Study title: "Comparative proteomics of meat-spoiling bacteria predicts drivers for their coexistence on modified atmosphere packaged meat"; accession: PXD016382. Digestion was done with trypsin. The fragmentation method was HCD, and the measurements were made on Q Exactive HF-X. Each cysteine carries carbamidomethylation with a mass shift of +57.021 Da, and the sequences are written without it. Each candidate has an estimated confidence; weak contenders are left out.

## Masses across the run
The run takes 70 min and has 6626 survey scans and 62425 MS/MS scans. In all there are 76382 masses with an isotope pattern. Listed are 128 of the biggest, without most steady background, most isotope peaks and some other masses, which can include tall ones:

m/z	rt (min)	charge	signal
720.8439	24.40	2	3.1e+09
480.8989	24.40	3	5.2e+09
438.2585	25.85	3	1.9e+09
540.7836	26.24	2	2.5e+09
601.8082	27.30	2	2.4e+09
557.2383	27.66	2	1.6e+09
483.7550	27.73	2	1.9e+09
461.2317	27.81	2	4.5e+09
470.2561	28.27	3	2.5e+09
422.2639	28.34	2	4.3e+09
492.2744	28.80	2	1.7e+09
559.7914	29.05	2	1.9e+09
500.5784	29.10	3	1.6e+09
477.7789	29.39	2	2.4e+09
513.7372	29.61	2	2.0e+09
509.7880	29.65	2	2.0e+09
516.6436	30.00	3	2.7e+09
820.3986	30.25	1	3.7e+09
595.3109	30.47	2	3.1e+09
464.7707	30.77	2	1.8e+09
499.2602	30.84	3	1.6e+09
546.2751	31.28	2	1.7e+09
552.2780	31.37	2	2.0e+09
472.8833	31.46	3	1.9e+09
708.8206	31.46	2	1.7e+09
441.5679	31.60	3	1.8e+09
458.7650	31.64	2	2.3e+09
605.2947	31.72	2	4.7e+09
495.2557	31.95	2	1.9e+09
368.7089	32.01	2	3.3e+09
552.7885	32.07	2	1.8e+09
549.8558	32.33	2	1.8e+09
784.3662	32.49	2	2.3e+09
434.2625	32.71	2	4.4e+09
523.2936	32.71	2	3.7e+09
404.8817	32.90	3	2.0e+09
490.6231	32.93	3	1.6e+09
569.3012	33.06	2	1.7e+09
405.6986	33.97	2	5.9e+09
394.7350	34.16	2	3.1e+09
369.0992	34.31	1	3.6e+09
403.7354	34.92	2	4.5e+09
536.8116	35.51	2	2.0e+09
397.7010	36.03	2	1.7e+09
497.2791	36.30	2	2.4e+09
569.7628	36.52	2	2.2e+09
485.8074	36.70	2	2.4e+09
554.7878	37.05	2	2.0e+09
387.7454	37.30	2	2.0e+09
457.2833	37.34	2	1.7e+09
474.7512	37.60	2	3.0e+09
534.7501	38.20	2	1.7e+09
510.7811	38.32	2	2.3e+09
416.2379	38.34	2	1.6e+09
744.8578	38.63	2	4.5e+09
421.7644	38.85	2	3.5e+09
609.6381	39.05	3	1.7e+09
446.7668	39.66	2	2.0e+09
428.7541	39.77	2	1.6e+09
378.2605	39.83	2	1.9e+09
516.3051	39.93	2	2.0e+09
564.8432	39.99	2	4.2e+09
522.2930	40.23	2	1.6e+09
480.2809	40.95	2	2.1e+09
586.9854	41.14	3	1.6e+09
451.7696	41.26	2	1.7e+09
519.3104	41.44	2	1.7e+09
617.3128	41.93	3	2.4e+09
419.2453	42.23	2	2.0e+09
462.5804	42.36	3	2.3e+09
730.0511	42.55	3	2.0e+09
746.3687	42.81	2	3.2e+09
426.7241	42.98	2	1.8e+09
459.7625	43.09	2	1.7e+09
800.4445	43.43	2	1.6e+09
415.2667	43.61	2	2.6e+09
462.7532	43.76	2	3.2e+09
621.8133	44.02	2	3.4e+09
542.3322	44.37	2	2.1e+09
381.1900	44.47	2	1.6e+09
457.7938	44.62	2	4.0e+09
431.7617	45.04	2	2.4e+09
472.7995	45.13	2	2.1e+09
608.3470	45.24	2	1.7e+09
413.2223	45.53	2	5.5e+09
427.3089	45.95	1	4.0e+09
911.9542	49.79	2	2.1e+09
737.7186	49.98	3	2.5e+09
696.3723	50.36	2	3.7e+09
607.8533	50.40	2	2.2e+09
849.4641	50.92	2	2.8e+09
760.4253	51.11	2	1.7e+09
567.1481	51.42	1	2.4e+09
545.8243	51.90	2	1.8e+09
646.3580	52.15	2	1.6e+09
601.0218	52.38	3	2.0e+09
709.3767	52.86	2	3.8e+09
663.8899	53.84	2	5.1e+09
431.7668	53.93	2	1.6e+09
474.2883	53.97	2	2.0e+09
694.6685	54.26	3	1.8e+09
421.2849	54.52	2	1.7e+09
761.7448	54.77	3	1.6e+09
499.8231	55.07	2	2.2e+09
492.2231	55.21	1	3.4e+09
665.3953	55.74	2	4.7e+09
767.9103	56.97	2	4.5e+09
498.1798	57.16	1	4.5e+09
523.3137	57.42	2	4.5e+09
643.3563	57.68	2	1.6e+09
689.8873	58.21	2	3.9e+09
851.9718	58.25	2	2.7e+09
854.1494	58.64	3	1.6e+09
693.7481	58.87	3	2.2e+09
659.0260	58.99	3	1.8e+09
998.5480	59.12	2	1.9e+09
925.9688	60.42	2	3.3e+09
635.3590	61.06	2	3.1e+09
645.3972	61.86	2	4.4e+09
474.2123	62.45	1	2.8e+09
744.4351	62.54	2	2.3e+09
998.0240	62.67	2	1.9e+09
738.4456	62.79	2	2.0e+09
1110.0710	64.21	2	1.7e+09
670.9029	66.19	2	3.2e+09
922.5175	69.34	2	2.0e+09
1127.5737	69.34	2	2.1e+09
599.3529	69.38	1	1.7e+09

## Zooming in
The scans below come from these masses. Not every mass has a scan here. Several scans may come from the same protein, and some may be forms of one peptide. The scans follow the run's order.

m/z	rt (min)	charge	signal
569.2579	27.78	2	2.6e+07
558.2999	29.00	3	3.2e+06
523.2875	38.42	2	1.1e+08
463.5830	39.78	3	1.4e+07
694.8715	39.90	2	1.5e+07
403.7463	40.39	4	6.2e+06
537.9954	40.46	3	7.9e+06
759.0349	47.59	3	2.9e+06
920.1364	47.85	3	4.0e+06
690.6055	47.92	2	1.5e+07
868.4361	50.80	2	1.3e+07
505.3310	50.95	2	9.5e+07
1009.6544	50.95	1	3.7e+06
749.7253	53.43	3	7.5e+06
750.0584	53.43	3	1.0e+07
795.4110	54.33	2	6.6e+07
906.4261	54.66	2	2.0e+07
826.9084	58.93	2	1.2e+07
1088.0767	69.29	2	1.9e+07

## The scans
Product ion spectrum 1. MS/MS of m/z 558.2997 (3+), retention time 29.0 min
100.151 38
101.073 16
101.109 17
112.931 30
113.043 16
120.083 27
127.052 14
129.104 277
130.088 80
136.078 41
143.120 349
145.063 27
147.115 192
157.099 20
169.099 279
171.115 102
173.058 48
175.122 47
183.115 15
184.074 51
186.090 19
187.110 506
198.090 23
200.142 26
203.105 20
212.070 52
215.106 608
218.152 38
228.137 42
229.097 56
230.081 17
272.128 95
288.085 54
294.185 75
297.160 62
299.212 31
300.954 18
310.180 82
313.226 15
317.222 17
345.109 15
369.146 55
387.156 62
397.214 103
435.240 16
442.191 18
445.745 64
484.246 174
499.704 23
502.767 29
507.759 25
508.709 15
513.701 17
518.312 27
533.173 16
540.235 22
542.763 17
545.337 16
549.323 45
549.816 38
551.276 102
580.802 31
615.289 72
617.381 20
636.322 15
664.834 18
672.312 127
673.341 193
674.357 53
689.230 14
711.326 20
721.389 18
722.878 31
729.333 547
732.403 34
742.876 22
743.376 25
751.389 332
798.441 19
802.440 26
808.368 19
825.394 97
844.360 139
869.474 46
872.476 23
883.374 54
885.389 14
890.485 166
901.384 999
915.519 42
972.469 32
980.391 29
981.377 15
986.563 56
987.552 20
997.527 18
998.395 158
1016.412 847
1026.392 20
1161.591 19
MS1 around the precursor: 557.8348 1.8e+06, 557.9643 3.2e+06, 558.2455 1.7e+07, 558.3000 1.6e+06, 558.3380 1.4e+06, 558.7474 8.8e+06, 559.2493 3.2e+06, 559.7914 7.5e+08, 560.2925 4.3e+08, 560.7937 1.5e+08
Fragment matches:
175.122,y1 +R
518.312,y4 +SQK
617.381,y5 +V
732.403,y6 +D
869.474,y7 +H
435.240,y7^2+
997.527,y8 +Q
580.802,y9^2+ +Y
673.341,y11^2+ +GQ
722.878,y12^2+ +V
751.389,y13^2+ +G
171.115,b2 +AV
228.137,b3 +G
636.322,y10-17^2+
664.834,y11-17^2+
742.876,y13-17^2+
143.120,a2
200.142,a3
101.073,imm Q
101.109,imm K
136.078,imm Y
743.376,y13-17^2+ M+1
Rank 1: AVGVGQYQHDVSQKR as its M+1 isotope - high
From: Tex family protein (RAK27_02240, A0AAW9K2F2)

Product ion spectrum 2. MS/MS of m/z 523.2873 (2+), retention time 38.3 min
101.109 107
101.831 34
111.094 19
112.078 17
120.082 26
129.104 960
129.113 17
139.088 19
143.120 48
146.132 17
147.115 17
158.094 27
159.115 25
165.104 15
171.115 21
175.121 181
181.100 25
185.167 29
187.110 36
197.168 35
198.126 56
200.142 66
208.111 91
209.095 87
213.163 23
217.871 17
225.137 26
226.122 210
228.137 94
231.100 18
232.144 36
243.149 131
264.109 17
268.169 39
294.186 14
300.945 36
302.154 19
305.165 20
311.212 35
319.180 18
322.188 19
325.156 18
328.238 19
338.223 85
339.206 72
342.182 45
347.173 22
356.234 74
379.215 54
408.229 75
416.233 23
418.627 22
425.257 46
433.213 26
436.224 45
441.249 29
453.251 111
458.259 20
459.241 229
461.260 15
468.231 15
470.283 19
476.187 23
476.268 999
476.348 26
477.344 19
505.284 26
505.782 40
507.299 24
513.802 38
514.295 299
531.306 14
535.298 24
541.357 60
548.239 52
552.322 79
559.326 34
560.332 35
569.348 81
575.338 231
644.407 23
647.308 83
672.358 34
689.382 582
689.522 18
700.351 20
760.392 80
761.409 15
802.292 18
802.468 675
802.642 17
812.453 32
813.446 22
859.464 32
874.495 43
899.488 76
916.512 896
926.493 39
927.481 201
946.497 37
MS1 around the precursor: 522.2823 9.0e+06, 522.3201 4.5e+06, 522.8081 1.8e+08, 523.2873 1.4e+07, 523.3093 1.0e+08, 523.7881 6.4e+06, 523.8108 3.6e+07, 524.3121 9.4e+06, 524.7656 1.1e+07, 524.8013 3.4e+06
Fragment matches:
175.121,y1 +R
433.213,y3 +EE
548.239,y4 +D
647.308,y5 +V
760.392,y6 +L
859.464,y7 +V
946.497,y8 +S
187.110,b2 +VS
158.094,y1-17
268.169,b3-18
159.115,a2
Rank 1: VSVLVDEER - fairly high
From: Tex family protein (RAK27_02240, A0AAW9K2F2)

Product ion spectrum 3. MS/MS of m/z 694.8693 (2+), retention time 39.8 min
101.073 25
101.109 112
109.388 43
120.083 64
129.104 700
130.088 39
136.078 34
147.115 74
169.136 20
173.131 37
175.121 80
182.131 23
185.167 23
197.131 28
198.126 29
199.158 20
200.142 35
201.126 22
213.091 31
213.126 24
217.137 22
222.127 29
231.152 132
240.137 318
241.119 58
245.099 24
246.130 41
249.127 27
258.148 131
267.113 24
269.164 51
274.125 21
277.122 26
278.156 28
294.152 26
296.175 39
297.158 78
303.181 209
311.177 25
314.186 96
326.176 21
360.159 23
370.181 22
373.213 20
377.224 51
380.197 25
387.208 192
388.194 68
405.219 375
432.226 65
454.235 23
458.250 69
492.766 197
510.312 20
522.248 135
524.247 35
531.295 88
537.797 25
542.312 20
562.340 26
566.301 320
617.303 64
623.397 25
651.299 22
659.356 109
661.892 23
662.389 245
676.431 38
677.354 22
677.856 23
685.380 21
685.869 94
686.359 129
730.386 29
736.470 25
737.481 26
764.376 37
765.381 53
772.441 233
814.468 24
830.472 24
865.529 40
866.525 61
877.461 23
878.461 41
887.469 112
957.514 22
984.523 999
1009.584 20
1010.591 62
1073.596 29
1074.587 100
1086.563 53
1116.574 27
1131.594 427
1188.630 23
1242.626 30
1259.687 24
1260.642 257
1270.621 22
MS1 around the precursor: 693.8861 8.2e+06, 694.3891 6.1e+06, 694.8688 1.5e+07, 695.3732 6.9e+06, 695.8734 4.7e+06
Fragment matches:
175.121,y1 +R
303.181,y2 +Q
432.226,y3 +E
531.295,y4 +V
659.356,y5 +Q
772.441,y6 +L
887.469,y7 +D
984.523,y8 +P
492.766,y8^2+
1131.594,y9 +F
566.301,y9^2+
1260.642,y10 +E
258.148,b2 +KE
405.219,b3 +F
617.303,b5 +PD
730.386,b6 +L
957.514,b8 +QV
1086.563,b9 +E
1242.626,y10-18
240.137,b2-18
241.119,b2-17
387.208,b3-18
388.194,b3-17
101.109,a1
377.224,a3
685.869,precursor-18^2+
686.359,precursor-17^2+
213.091,internal-PD
249.127,internal-EF-28
277.122,internal-EF
326.176,internal-PDL
360.159,internal-FPD
454.235,internal-PDLQ
101.073,imm Q
120.083,imm F
Rank 1: KEFPDLQVEQR - high
From: Tex family protein (RAK27_02240, A0AAW9K2F2)
Probable second peptide in the scan: KANPVILEPMM(ox)K (2+, m/z 693.89): y1 147.115, b2 200.142, y2 294.152, b3 314.186, b5 510.312, y4 522.248, b6 623.397, y6 764.376, b8 865.529, y7 877.461

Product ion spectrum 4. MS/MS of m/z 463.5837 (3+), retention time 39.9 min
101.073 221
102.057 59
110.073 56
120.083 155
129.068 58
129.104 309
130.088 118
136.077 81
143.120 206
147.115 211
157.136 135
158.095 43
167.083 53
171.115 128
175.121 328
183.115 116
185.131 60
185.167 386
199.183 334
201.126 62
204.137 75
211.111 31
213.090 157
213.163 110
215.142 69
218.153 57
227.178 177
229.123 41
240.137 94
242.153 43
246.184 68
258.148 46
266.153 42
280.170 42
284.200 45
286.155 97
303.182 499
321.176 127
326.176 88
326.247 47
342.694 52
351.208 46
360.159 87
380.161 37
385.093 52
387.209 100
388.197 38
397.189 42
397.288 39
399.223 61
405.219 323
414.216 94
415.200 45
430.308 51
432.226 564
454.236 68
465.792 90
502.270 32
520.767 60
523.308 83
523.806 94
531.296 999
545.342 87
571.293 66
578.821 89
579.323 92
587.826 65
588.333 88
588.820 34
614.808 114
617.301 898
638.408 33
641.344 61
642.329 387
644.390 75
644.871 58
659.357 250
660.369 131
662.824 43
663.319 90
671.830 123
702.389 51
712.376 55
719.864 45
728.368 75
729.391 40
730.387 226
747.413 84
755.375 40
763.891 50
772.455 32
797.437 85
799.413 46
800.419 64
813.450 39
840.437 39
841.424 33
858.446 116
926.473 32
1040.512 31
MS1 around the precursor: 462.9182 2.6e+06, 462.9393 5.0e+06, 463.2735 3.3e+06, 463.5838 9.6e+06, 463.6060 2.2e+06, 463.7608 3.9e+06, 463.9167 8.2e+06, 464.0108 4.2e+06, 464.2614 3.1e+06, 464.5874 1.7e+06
Same neutral mass as scan 3, at another charge and at about the same time. The peaks in common include that scan's b3, b5, b6, y1, y2, y3, y4 and y5.
Fragment matches:
175.121,y1 +R
303.182,y2 +Q
432.226,y3 +E
531.296,y4 +V
266.153,y4^2+
659.357,y5 +Q
258.148,b2 +KE
405.219,b3 +F
502.270,b4 +P
617.301,b5 +D
730.387,b6 +L
858.446,b7 +Q
158.095,y1-17
286.155,y2-17
414.216,y3-18
415.200,y3-17
641.344,y5-18
642.329,y5-17
321.176,y5-18^2+
240.137,b2-18
387.209,b3-18
712.376,b6-18
840.437,b7-18
841.424,b7-17
702.389,a6
201.126,internal-DL-28
213.090,internal-PD
229.123,internal-DL
242.153,internal-LQ
326.176,internal-PDL
360.159,internal-FPD
454.236,internal-PDLQ
101.073,imm Q
102.057,imm E
120.083,imm F
Rank 1: KEFPDLQVEQR - high
From: Tex family protein (RAK27_02240, A0AAW9K2F2)

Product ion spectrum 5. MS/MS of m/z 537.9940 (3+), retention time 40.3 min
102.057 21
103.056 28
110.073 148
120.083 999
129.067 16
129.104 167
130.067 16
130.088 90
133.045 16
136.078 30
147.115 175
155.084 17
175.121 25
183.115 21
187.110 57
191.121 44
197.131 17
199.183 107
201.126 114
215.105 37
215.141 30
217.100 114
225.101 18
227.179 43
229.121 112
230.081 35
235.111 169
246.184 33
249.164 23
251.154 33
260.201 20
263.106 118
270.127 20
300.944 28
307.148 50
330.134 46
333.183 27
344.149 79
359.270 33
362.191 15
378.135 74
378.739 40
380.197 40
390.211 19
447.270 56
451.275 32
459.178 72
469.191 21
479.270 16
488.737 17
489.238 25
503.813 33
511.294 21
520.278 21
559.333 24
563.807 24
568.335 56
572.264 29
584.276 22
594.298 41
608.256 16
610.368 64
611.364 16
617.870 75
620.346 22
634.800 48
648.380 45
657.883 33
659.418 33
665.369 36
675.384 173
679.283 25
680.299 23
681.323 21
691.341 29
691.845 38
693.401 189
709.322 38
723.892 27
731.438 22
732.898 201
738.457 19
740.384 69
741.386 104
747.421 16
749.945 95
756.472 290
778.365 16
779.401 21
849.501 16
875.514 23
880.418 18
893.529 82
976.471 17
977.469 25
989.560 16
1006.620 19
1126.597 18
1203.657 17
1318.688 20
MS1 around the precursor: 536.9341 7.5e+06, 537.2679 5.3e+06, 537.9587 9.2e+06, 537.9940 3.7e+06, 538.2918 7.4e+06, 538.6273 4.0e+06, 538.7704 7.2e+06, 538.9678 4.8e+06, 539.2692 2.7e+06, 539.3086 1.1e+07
Fragment matches:
147.115,y1 +K
260.201,y2 +L
657.883,y11^2+
693.401,y12^2+ +A
749.945,y13^2+ +L
227.179,b2 +IL
620.346,b11^2+
129.104,y1-18
130.088,y1-17
849.501,b8-18
199.183,a2
102.057,imm E
Rank 1: ILALNRGEKEDILK - fairly high
From: Tex family protein (RAK27_02240, A0AAW9K2F2)

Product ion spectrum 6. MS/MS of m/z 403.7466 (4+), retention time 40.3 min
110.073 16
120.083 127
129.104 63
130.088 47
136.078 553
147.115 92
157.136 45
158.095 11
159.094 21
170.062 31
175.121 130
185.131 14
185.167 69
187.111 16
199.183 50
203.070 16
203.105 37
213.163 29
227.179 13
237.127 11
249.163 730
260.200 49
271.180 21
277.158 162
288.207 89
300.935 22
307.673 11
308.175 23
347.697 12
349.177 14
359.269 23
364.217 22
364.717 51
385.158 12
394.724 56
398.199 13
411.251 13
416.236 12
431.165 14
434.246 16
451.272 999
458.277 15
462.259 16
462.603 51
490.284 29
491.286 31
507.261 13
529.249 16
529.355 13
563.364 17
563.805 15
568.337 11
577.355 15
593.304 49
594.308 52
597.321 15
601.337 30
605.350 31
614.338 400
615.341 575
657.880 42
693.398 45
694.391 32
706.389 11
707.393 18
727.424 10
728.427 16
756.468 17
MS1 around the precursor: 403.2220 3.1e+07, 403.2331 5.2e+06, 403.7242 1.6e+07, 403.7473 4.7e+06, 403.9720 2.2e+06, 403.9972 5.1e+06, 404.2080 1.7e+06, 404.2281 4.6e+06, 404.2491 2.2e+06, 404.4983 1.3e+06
The same neutral mass as scan 5, at another charge and at about the same time. The peaks in common include that scan's b2, y1, y2, y11^2+ and y12^2+.
Fragment matches:
147.115,y1 +K
260.200,y2 +L
601.337,y10^2+
657.880,y11^2+ +L
693.398,y12^2+ +A
462.603,y12^3+
227.179,b2 +IL
129.104,y1-18
130.088,y1-17
728.427,y6-17
364.717,y6-17^2+
199.183,a2
Rank 1: ILALNRGEKEDILK - medium
From: Tex family protein (RAK27_02240, A0AAW9K2F2), if the peptide is right

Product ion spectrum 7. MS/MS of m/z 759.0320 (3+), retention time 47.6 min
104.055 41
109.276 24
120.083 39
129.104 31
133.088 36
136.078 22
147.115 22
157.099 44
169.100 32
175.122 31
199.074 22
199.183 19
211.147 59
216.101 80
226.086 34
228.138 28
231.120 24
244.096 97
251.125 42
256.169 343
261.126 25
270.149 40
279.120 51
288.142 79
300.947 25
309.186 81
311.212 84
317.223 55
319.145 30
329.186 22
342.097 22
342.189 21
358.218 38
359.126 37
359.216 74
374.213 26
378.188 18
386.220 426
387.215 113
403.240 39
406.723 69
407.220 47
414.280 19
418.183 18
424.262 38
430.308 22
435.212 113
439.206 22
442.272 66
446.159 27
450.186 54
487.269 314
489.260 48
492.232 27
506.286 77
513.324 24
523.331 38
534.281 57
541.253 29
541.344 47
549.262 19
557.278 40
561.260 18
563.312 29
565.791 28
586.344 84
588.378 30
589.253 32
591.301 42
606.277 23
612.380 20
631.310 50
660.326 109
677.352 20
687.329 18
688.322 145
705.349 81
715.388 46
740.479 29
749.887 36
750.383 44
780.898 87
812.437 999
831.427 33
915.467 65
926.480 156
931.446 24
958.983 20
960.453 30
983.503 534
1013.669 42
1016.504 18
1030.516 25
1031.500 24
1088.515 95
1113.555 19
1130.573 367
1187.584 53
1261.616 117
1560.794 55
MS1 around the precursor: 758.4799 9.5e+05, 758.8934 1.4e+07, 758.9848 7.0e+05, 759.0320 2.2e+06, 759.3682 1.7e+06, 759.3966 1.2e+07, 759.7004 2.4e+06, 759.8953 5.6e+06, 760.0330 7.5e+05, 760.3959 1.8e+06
Fragment matches:
175.122,y1 +R
960.453,y7
1031.500,y8 +A
1088.515,y9 +G
1187.584,y10 +V
1560.794,y13 +PYI
780.898,y13^2+
831.427,y14^2+ +T
915.467,y16^2+ +PA
958.983,y17^2+ +S
1016.504,y18^2+ +D
244.096,b2 +NE
359.126,b3 +D
446.159,b4 +S
226.086,b2-18
342.097,b3-17
216.101,a2
136.078,imm Y
Rank 1: NEDSPATPYIVGAYEDSYKR - fairly high
From: Tex family protein (RAK27_02240, A0AAW9K2F2)
Probable second peptide in the scan: VGVMFGNPEVTPGGR (2+, m/z 758.89): b2 157.099, b3 256.169, y4 386.220, b4 387.215, y5 487.269, b5 534.281, b6 591.301, b7 705.349, y7 715.388, y8 812.437, y9 926.480, b9 931.446, y10 983.503, b10 1030.516, y11 1130.573, y12 1261.616

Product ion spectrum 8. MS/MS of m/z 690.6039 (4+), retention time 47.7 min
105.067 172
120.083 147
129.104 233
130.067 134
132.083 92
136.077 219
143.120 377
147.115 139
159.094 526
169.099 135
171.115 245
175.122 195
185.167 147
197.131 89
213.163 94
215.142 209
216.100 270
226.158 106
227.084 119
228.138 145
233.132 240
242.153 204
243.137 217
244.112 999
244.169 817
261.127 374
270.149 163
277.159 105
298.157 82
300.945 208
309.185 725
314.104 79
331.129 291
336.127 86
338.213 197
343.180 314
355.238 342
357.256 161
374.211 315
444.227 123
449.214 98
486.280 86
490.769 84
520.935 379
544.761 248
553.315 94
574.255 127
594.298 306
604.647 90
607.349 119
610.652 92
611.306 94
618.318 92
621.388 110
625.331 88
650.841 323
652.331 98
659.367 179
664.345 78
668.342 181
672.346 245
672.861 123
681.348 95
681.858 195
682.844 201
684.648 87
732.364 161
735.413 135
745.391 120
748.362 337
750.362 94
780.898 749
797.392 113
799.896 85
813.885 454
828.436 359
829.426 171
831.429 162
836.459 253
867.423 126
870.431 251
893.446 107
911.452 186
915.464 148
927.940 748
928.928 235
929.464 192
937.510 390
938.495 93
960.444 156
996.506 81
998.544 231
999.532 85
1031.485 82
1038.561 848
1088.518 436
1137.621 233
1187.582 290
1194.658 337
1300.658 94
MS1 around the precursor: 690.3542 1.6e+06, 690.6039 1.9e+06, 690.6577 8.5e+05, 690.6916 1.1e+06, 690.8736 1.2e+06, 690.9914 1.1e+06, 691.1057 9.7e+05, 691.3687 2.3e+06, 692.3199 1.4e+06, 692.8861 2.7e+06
Fragment matches:
175.122,y1 +R
553.315,y4 +SYK
277.159,y4^2+
668.342,y5 +D
797.392,y6 +E
960.444,y7 +Y
1031.485,y8 +A
1088.518,y9 +G
544.761,y9^2+
1187.582,y10 +V
594.298,y10^2+
1300.658,y11 +I
650.841,y11^2+
732.364,y12^2+ +Y
780.898,y13^2+ +P
520.935,y13^3+
831.429,y14^2+ +T
915.464,y16^2+ +PA
610.652,y16^3+
243.137,b2 +EL
929.464,b8
338.213,b3-18
911.452,b8-18
215.142,a2
228.138,internal-VGA
270.149,internal-PAT
374.211,internal-PYI
136.077,imm Y
Rank 1: ELIKNEDSPATPYIVGAYEDSYKR as its M+1 isotope - high
From: Tex family protein (RAK27_02240, A0AAW9K2F2)

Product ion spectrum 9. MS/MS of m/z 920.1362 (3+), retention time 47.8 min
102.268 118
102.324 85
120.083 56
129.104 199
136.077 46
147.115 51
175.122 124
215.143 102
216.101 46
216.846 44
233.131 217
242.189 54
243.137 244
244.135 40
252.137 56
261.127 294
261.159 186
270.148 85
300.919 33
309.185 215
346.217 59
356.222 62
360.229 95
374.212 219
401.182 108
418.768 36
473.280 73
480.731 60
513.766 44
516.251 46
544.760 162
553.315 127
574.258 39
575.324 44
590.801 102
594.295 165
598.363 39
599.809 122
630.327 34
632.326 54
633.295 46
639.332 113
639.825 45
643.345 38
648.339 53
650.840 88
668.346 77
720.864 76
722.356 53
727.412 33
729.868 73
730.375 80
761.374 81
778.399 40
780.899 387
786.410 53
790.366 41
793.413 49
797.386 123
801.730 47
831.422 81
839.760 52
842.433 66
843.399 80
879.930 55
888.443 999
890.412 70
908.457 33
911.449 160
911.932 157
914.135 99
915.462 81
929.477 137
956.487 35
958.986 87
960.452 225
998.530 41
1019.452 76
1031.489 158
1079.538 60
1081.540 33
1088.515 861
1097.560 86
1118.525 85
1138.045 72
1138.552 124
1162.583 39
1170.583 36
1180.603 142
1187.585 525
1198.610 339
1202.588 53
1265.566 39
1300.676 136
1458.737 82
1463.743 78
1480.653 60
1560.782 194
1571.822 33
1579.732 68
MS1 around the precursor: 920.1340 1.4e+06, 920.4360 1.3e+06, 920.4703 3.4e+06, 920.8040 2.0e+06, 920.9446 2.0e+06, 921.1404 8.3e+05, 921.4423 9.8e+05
Compared with scan 7, this peptide measures about 483.31 Da heavier. Recurring here: that scan's y8, y9, y10, y13, y13^2+, y14^2+, y16^2+ and y17^2+. Shifted by that mass: that scan's b2 to 727.412 (b6 here), b3 to 842.433 (b7 here), b4 to 929.477 (b8 here).
Fragment matches:
175.122,y1 +R
553.315,y4 +SYK
668.346,y5 +D
797.386,y6 +E
960.452,y7 +Y
480.731,y7^2+
1031.489,y8 +A
516.251,y8^2+
1088.515,y9 +G
544.760,y9^2+
1187.585,y10 +V
594.295,y10^2+
1300.676,y11 +I
650.840,y11^2+
1463.743,y12 +Y
1560.782,y13 +P
780.899,y13^2+
831.422,y14^2+ +T
915.462,y16^2+ +PA
958.986,y17^2+ +S
1138.045,y20^2+ +NED
801.730,y21^3+ +K
243.137,b2 +EL
356.222,b3 +I
598.363,b5 +KN
727.412,b6 +E
842.433,b7 +D
929.477,b8 +S
513.766,b9^2+ +P
1097.560,b10 +A
1198.610,b11 +T
599.809,b11^2+
648.339,b12^2+ +P
1458.737,b13 +Y
729.868,b13^2+
1571.822,b14 +I
786.410,b14^2+
911.449,b8-18
1079.538,b10-18
1180.603,b11-18
590.801,b11-18^2+
639.332,b12-18^2+
639.825,b12-17^2+
720.864,b13-18^2+
1138.552,b21-17^2+
215.143,a2
914.135,precursor-18^3+
233.131,internal-PY-28
242.189,internal-IK
252.137,internal-PAT-18
261.127,internal-PY
270.148,internal-PAT
374.212,internal-PYI
473.280,internal-PYIV
136.077,imm Y
730.375,b13^2+ M+1
Rank 1: ELIKNEDSPATPYIVGAYEDSYKR - high
From: Tex family protein (RAK27_02240, A0AAW9K2F2)
Probable second peptide in the scan: REDNFVEEVM(ox)SQVNK (2+, m/z 920.44): y1 147.115, y2 261.159, y3 360.229, b3 401.182, y5 575.324, y6 722.356, b7 890.412, b8 1019.452, b9 1118.525, b10 1265.566, b12 1480.653, b13 1579.732

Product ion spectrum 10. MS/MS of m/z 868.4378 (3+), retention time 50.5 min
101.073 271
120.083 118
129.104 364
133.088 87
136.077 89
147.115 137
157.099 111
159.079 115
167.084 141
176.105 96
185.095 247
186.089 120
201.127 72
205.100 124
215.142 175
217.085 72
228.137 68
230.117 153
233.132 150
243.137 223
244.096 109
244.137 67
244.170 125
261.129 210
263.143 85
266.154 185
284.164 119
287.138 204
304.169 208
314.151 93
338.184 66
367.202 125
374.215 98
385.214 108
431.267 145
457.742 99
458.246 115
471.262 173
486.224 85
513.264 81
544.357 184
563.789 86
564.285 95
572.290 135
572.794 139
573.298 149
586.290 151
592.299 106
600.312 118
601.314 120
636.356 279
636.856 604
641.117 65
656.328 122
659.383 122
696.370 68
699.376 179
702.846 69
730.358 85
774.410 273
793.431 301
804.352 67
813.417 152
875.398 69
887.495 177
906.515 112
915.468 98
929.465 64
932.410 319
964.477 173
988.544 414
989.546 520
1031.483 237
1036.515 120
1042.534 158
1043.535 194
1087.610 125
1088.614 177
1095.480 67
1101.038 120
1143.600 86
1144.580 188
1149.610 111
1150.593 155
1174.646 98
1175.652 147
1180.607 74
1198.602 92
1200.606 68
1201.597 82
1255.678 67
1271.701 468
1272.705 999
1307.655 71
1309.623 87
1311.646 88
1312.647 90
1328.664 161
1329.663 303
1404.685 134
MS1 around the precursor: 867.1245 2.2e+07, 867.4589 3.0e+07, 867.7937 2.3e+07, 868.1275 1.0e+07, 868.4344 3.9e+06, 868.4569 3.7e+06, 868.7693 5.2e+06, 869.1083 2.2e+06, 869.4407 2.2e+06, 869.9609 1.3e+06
Fragment matches:
147.115,y1 +K
804.352,y6
932.410,y8 +GA
1031.483,y9 +V
1404.685,y12 +PYI
702.846,y12^2+
243.137,b2 +EL
929.465,b8
1198.602,b11 +PAT
129.104,y1-18
1180.607,b11-18
215.142,a2
136.077,imm Y
Rank 1: ELIKNEDSPATPYIVGAYEDSYK as its M+1 isotope - fairly high
From: Tex family protein (RAK27_02240, A0AAW9K2F2)

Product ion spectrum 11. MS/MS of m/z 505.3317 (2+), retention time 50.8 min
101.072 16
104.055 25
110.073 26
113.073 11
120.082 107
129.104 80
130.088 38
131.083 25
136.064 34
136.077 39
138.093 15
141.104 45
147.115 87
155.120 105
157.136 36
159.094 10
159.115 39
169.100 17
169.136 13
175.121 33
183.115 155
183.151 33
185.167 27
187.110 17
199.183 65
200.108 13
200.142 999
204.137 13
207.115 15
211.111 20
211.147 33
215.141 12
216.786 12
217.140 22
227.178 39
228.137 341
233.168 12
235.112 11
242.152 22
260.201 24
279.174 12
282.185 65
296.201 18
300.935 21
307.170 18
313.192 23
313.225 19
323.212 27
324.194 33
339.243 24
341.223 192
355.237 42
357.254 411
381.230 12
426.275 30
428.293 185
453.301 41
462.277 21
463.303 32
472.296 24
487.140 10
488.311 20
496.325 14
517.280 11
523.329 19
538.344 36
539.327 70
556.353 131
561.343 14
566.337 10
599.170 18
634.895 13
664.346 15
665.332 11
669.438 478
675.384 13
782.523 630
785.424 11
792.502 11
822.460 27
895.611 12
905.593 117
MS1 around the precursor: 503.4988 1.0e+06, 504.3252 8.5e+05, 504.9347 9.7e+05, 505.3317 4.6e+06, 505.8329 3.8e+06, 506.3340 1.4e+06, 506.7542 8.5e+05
Fragment matches:
147.115,y1 +K
260.201,y2 +L
357.254,y3 +P
428.293,y4 +A
556.353,y5 +Q
669.438,y6 +L
782.523,y7 +L
895.611,y8 +L
228.137,b2 +NL
341.223,b3 +L
129.104,y1-18
130.088,y1-17
339.243,y3-18
539.327,y5-17
211.111,b2-17
323.212,b3-18
324.194,b3-17
200.142,a2
313.225,a3
496.325,precursor-18^2+
141.104,internal-AP-28
169.100,internal-AP
183.151,internal-PL-28
199.183,internal-LL-28
200.108,internal-QA
211.147,internal-PL
227.178,internal-LL
242.152,internal-LQ
282.185,internal-APL
313.192,internal-LQA
355.237,internal-LLQ
426.275,internal-LLQA
101.072,imm Q
Rank 1: NLLLQAPLK - high
From: Tex family protein (RAK27_02240, A0AAW9K2F2)

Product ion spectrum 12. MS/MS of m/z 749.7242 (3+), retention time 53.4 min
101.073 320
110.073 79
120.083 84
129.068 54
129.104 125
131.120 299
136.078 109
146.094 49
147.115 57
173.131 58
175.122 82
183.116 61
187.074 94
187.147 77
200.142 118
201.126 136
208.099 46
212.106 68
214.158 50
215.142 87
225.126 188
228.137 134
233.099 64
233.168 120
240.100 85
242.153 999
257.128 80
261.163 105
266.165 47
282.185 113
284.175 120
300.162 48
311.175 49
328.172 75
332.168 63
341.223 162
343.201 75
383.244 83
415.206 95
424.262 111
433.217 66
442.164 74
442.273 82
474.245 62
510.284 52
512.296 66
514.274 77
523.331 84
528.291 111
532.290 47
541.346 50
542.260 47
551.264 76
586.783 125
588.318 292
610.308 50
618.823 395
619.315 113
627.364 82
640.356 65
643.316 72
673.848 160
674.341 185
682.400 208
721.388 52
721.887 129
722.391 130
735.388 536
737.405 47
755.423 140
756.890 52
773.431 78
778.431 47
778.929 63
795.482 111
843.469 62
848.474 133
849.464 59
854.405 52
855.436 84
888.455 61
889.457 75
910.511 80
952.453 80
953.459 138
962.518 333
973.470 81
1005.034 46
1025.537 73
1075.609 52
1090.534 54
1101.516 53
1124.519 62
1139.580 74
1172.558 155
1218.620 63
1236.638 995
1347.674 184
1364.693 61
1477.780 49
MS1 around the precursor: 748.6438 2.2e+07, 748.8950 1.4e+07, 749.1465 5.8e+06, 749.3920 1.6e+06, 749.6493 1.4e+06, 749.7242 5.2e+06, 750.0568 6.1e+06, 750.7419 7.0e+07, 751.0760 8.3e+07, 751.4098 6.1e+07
Fragment matches:
175.122,y1 +R
588.318,y5
735.388,y6 +F
848.474,y7 +I
962.518,y8 +N
1075.609,y9 +I
187.074,b2 +GE
300.162,b3 +L
1101.516,b10
551.264,b10^2+
1172.558,b11 +A
586.783,b11^2+
756.890,b14^2+ +INI
542.260,b10-18^2+
101.073,imm Q
120.083,imm F
Rank 1: GELTEKADEQAINIFGENLR - fairly high
From: Tex family protein (RAK27_02240, A0AAW9K2F2)

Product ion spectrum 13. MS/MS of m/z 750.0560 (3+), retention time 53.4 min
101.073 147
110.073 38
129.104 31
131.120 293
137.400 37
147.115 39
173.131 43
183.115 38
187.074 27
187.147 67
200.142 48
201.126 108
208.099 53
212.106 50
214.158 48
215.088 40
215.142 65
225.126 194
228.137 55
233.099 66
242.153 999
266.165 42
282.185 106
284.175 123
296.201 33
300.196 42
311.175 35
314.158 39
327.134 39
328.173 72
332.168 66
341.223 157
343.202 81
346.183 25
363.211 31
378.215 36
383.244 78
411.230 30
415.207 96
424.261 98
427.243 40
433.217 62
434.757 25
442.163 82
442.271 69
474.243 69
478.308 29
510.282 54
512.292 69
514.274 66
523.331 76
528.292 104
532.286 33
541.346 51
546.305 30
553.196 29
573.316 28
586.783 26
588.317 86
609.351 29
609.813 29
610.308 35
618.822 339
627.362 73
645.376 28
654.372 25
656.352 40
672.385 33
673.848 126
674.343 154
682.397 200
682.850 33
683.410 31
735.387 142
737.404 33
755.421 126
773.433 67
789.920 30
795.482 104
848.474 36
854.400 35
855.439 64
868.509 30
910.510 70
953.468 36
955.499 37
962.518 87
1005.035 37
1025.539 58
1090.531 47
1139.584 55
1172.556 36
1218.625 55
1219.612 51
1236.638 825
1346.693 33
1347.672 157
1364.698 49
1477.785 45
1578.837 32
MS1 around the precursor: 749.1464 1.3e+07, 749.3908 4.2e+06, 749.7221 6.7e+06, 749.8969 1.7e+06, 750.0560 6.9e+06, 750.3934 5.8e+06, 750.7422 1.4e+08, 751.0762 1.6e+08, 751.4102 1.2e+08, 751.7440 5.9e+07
Fragment matches:
588.317,y5
735.387,y6 +F
848.474,y7 +I
962.518,y8 +N
187.074,b2 +GE
1172.556,b11
586.783,b11^2+
101.073,imm Q
Rank 1: GELTEKADEQAINIFGENLR as its M+1 isotope - medium
From: Tex family protein (RAK27_02240, A0AAW9K2F2), if the peptide is right

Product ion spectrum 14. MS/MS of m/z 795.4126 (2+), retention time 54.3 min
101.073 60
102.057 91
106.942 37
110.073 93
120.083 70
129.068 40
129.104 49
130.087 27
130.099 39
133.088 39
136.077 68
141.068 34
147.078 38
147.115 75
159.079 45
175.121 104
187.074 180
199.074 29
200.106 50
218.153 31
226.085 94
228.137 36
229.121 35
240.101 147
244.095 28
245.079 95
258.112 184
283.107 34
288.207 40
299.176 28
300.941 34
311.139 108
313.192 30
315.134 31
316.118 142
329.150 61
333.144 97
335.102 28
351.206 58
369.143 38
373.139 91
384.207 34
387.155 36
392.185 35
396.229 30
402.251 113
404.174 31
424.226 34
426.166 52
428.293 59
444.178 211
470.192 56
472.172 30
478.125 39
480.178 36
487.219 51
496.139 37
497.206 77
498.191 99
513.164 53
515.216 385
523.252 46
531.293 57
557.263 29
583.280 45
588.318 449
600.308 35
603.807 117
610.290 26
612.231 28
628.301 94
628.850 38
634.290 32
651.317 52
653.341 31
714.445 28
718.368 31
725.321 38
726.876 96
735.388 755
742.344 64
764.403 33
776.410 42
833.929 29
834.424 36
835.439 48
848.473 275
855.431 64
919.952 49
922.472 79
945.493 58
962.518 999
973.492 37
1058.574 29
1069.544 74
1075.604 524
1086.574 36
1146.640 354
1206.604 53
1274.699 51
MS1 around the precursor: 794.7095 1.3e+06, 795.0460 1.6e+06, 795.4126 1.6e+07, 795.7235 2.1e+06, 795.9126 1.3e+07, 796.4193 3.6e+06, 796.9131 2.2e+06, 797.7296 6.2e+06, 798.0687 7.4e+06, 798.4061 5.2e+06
Compared with scan 12, the neutral mass is about 657.34 Da lighter. Shared peaks include that scan's y1, y5, y6, y7, y8 and y9. Shifted by that mass: that scan's b10 to 444.178 (b4 here), b11 to 515.216 (b5 here).
Fragment matches:
175.121,y1 +R
288.207,y2 +L
402.251,y3 +N
531.293,y4 +E
588.318,y5 +G
735.388,y6 +F
848.473,y7 +I
962.518,y8 +N
1075.604,y9 +I
1146.640,y10 +A
1274.699,y11 +Q
187.074,b2 +AD
316.118,b3 +E
444.178,b4 +Q
515.216,b5 +A
628.301,b6 +I
742.344,b7 +N
855.431,b8 +I
718.368,y6-17
945.493,y8-17
1058.574,y9-17
628.850,y11-18^2+
426.166,b4-18
497.206,b5-18
498.191,b5-17
610.290,b6-18
725.321,b7-17
159.079,a2
487.219,a5
600.308,a6
200.106,internal-QA
226.085,internal-EN-18
228.137,internal-IN
240.101,internal-EQ-18
244.095,internal-EN
245.079,internal-DE
258.112,internal-EQ
299.176,internal-AIN
311.139,internal-EQA-18
313.192,internal-QAI
329.150,internal-EQA
373.139,internal-DEQ
101.073,imm Q
102.057,imm E
120.083,imm F
Rank 1: ADEQAINIFGENLR - high
From: Tex family protein (RAK27_02240, A0AAW9K2F2)

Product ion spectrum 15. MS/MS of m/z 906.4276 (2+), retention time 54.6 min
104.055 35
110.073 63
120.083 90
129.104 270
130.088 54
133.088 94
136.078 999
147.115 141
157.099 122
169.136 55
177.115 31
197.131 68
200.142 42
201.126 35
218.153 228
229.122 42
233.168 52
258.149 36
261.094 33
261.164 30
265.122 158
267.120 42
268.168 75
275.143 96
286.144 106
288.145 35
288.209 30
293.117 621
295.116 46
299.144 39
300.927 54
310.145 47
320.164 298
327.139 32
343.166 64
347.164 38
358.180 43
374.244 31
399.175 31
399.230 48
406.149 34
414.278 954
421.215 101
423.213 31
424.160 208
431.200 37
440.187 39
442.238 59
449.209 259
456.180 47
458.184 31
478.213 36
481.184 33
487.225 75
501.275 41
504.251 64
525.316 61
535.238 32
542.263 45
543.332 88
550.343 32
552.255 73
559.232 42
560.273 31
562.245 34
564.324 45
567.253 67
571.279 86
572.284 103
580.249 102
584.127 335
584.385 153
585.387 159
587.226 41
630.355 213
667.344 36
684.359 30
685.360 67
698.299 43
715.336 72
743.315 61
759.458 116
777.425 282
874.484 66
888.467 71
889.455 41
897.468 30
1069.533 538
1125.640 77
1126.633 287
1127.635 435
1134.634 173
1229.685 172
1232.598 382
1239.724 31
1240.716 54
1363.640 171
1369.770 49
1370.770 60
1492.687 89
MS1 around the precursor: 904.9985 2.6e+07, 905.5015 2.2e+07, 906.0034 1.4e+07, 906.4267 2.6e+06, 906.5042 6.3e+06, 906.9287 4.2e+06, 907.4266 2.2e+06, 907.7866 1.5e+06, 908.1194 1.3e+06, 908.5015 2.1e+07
Fragment matches:
147.115,y1 +K
218.153,y2 +A
414.278,y4 +PV
630.355,y6 +SE
777.425,y7 +F
1069.533,y9 +YE
1232.598,y10 +Y
1363.640,y11 +M
1492.687,y12 +E
157.099,b2 +GV
320.164,b3 +Y
449.209,b4 +E
580.249,b5 +M
743.315,b6 +Y
130.088,y1-17
200.142,y2-18
201.126,y2-17
431.200,b4-18
562.245,b5-18
129.104,a2
421.215,a4
552.255,a5
169.136,internal-PV-28
197.131,internal-PV
261.094,internal-EM
265.122,internal-YE-28
267.120,internal-MY-28
268.168,internal-PVA
293.117,internal-YE
295.116,internal-MY
299.144,internal-YY-28
327.139,internal-YY
406.149,internal-YEM-18
424.160,internal-YEM
440.187,internal-YEF
456.180,internal-YYE
587.226,internal-YEMY
104.055,imm M
120.083,imm F
136.078,imm Y
Rank 1: GVYEMYYEFSEPVAK - high
From: Tex family protein (RAK27_02240, A0AAW9K2F2)
Probable second peptide in the scan: GDLGVEIPTEDVPIVQK (2+, m/z 905.00): b3 286.144, b4 343.166, y3 374.244, b5 442.238, b6 571.279, y5 584.385

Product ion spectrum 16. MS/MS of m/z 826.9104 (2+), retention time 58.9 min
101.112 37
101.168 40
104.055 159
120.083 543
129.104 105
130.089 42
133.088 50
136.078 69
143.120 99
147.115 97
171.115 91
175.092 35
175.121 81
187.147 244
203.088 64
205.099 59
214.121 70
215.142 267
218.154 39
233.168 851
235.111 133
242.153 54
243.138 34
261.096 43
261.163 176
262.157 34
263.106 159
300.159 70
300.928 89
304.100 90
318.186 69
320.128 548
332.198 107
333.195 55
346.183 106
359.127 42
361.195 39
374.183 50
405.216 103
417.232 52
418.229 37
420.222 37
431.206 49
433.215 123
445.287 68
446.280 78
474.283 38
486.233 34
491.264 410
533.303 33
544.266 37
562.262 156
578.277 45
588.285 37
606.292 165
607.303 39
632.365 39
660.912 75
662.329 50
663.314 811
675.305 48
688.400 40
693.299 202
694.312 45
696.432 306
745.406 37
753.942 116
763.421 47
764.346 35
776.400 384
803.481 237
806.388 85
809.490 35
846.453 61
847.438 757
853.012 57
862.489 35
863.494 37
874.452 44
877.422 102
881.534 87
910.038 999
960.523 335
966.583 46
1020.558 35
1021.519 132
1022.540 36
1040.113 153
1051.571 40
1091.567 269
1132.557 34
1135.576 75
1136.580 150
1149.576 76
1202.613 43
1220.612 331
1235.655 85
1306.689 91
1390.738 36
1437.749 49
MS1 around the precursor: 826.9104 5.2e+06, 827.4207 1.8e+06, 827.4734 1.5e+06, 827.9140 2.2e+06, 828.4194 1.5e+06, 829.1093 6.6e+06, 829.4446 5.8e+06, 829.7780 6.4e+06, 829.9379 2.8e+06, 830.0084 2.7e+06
Fragment matches:
175.121,y1 +R
262.157,y2 +S
333.195,y3 +A
491.264,y5 +GT
606.292,y6 +N(deam)
663.314,y7 +G
776.400,y8 +I
847.438,y9 +A
960.523,y10 +I
1091.567,y11 +M
1220.612,y12 +E
263.106,b2 +DF
320.128,b3 +G
433.215,b4 +I
562.262,b5 +E
693.299,b6 +M
806.388,b7 +I
877.422,b8 +A
588.285,y6-18
235.111,a2
405.216,a4
143.120,internal-GI-28
171.115,internal-GI
205.099,internal-FG
215.142,internal-IE-28
242.153,internal-AIG
243.138,internal-IE
261.096,internal-EM
300.159,internal-GIE
318.186,internal-FGI
104.055,imm M
120.083,imm F
Rank 1: DFGIEMIAIGN(deam)GTASR - high
From: Tex family protein (RAK27_02240, A0AAW9K2F2)

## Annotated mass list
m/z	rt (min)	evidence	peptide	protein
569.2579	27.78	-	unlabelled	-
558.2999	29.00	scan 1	AVGVGQYQHDVSQKR as its M+1 isotope	Tex family protein (A0AAW9K2F2)
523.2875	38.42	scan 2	VSVLVDEER	Tex family protein (A0AAW9K2F2)
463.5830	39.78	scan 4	KEFPDLQVEQR	Tex family protein (A0AAW9K2F2)
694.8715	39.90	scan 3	KEFPDLQVEQR	Tex family protein (A0AAW9K2F2)
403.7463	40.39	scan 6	ILALNRGEKEDILK (uncertain)	Tex family protein (A0AAW9K2F2), if the peptide is right
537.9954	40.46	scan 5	ILALNRGEKEDILK	Tex family protein (A0AAW9K2F2)
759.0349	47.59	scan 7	NEDSPATPYIVGAYEDSYKR	Tex family protein (A0AAW9K2F2)
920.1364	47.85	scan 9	ELIKNEDSPATPYIVGAYEDSYKR	Tex family protein (A0AAW9K2F2)
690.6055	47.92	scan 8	ELIKNEDSPATPYIVGAYEDSYKR as its M+1 isotope	Tex family protein (A0AAW9K2F2)
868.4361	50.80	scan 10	ELIKNEDSPATPYIVGAYEDSYK as its M+1 isotope	Tex family protein (A0AAW9K2F2)
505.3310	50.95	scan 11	NLLLQAPLK	Tex family protein (A0AAW9K2F2)
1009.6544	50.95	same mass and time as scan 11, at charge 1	NLLLQAPLK	Tex family protein (A0AAW9K2F2)
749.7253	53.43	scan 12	GELTEKADEQAINIFGENLR	Tex family protein (A0AAW9K2F2)
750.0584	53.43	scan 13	GELTEKADEQAINIFGENLR as its M+1 isotope (uncertain)	Tex family protein (A0AAW9K2F2), if the peptide is right
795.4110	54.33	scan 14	ADEQAINIFGENLR	Tex family protein (A0AAW9K2F2)
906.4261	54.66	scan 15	GVYEMYYEFSEPVAK	Tex family protein (A0AAW9K2F2)
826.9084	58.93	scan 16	DFGIEMIAIGN(deam)GTASR	Tex family protein (A0AAW9K2F2)
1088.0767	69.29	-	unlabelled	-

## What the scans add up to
- Scans 1, 2, 3, 4, 5, 7, 8, 9, 10, 11, 12, 14, 15 and 16: 12 peptides of Tex family protein (RAK27_02240, A0AAW9K2F2). These scans cover residues 208-222, 228-250, 258-281, 293-321, 377-392, 430-440 and 463-477 of its 727 residues. Scans 6 and 13 may belong here too.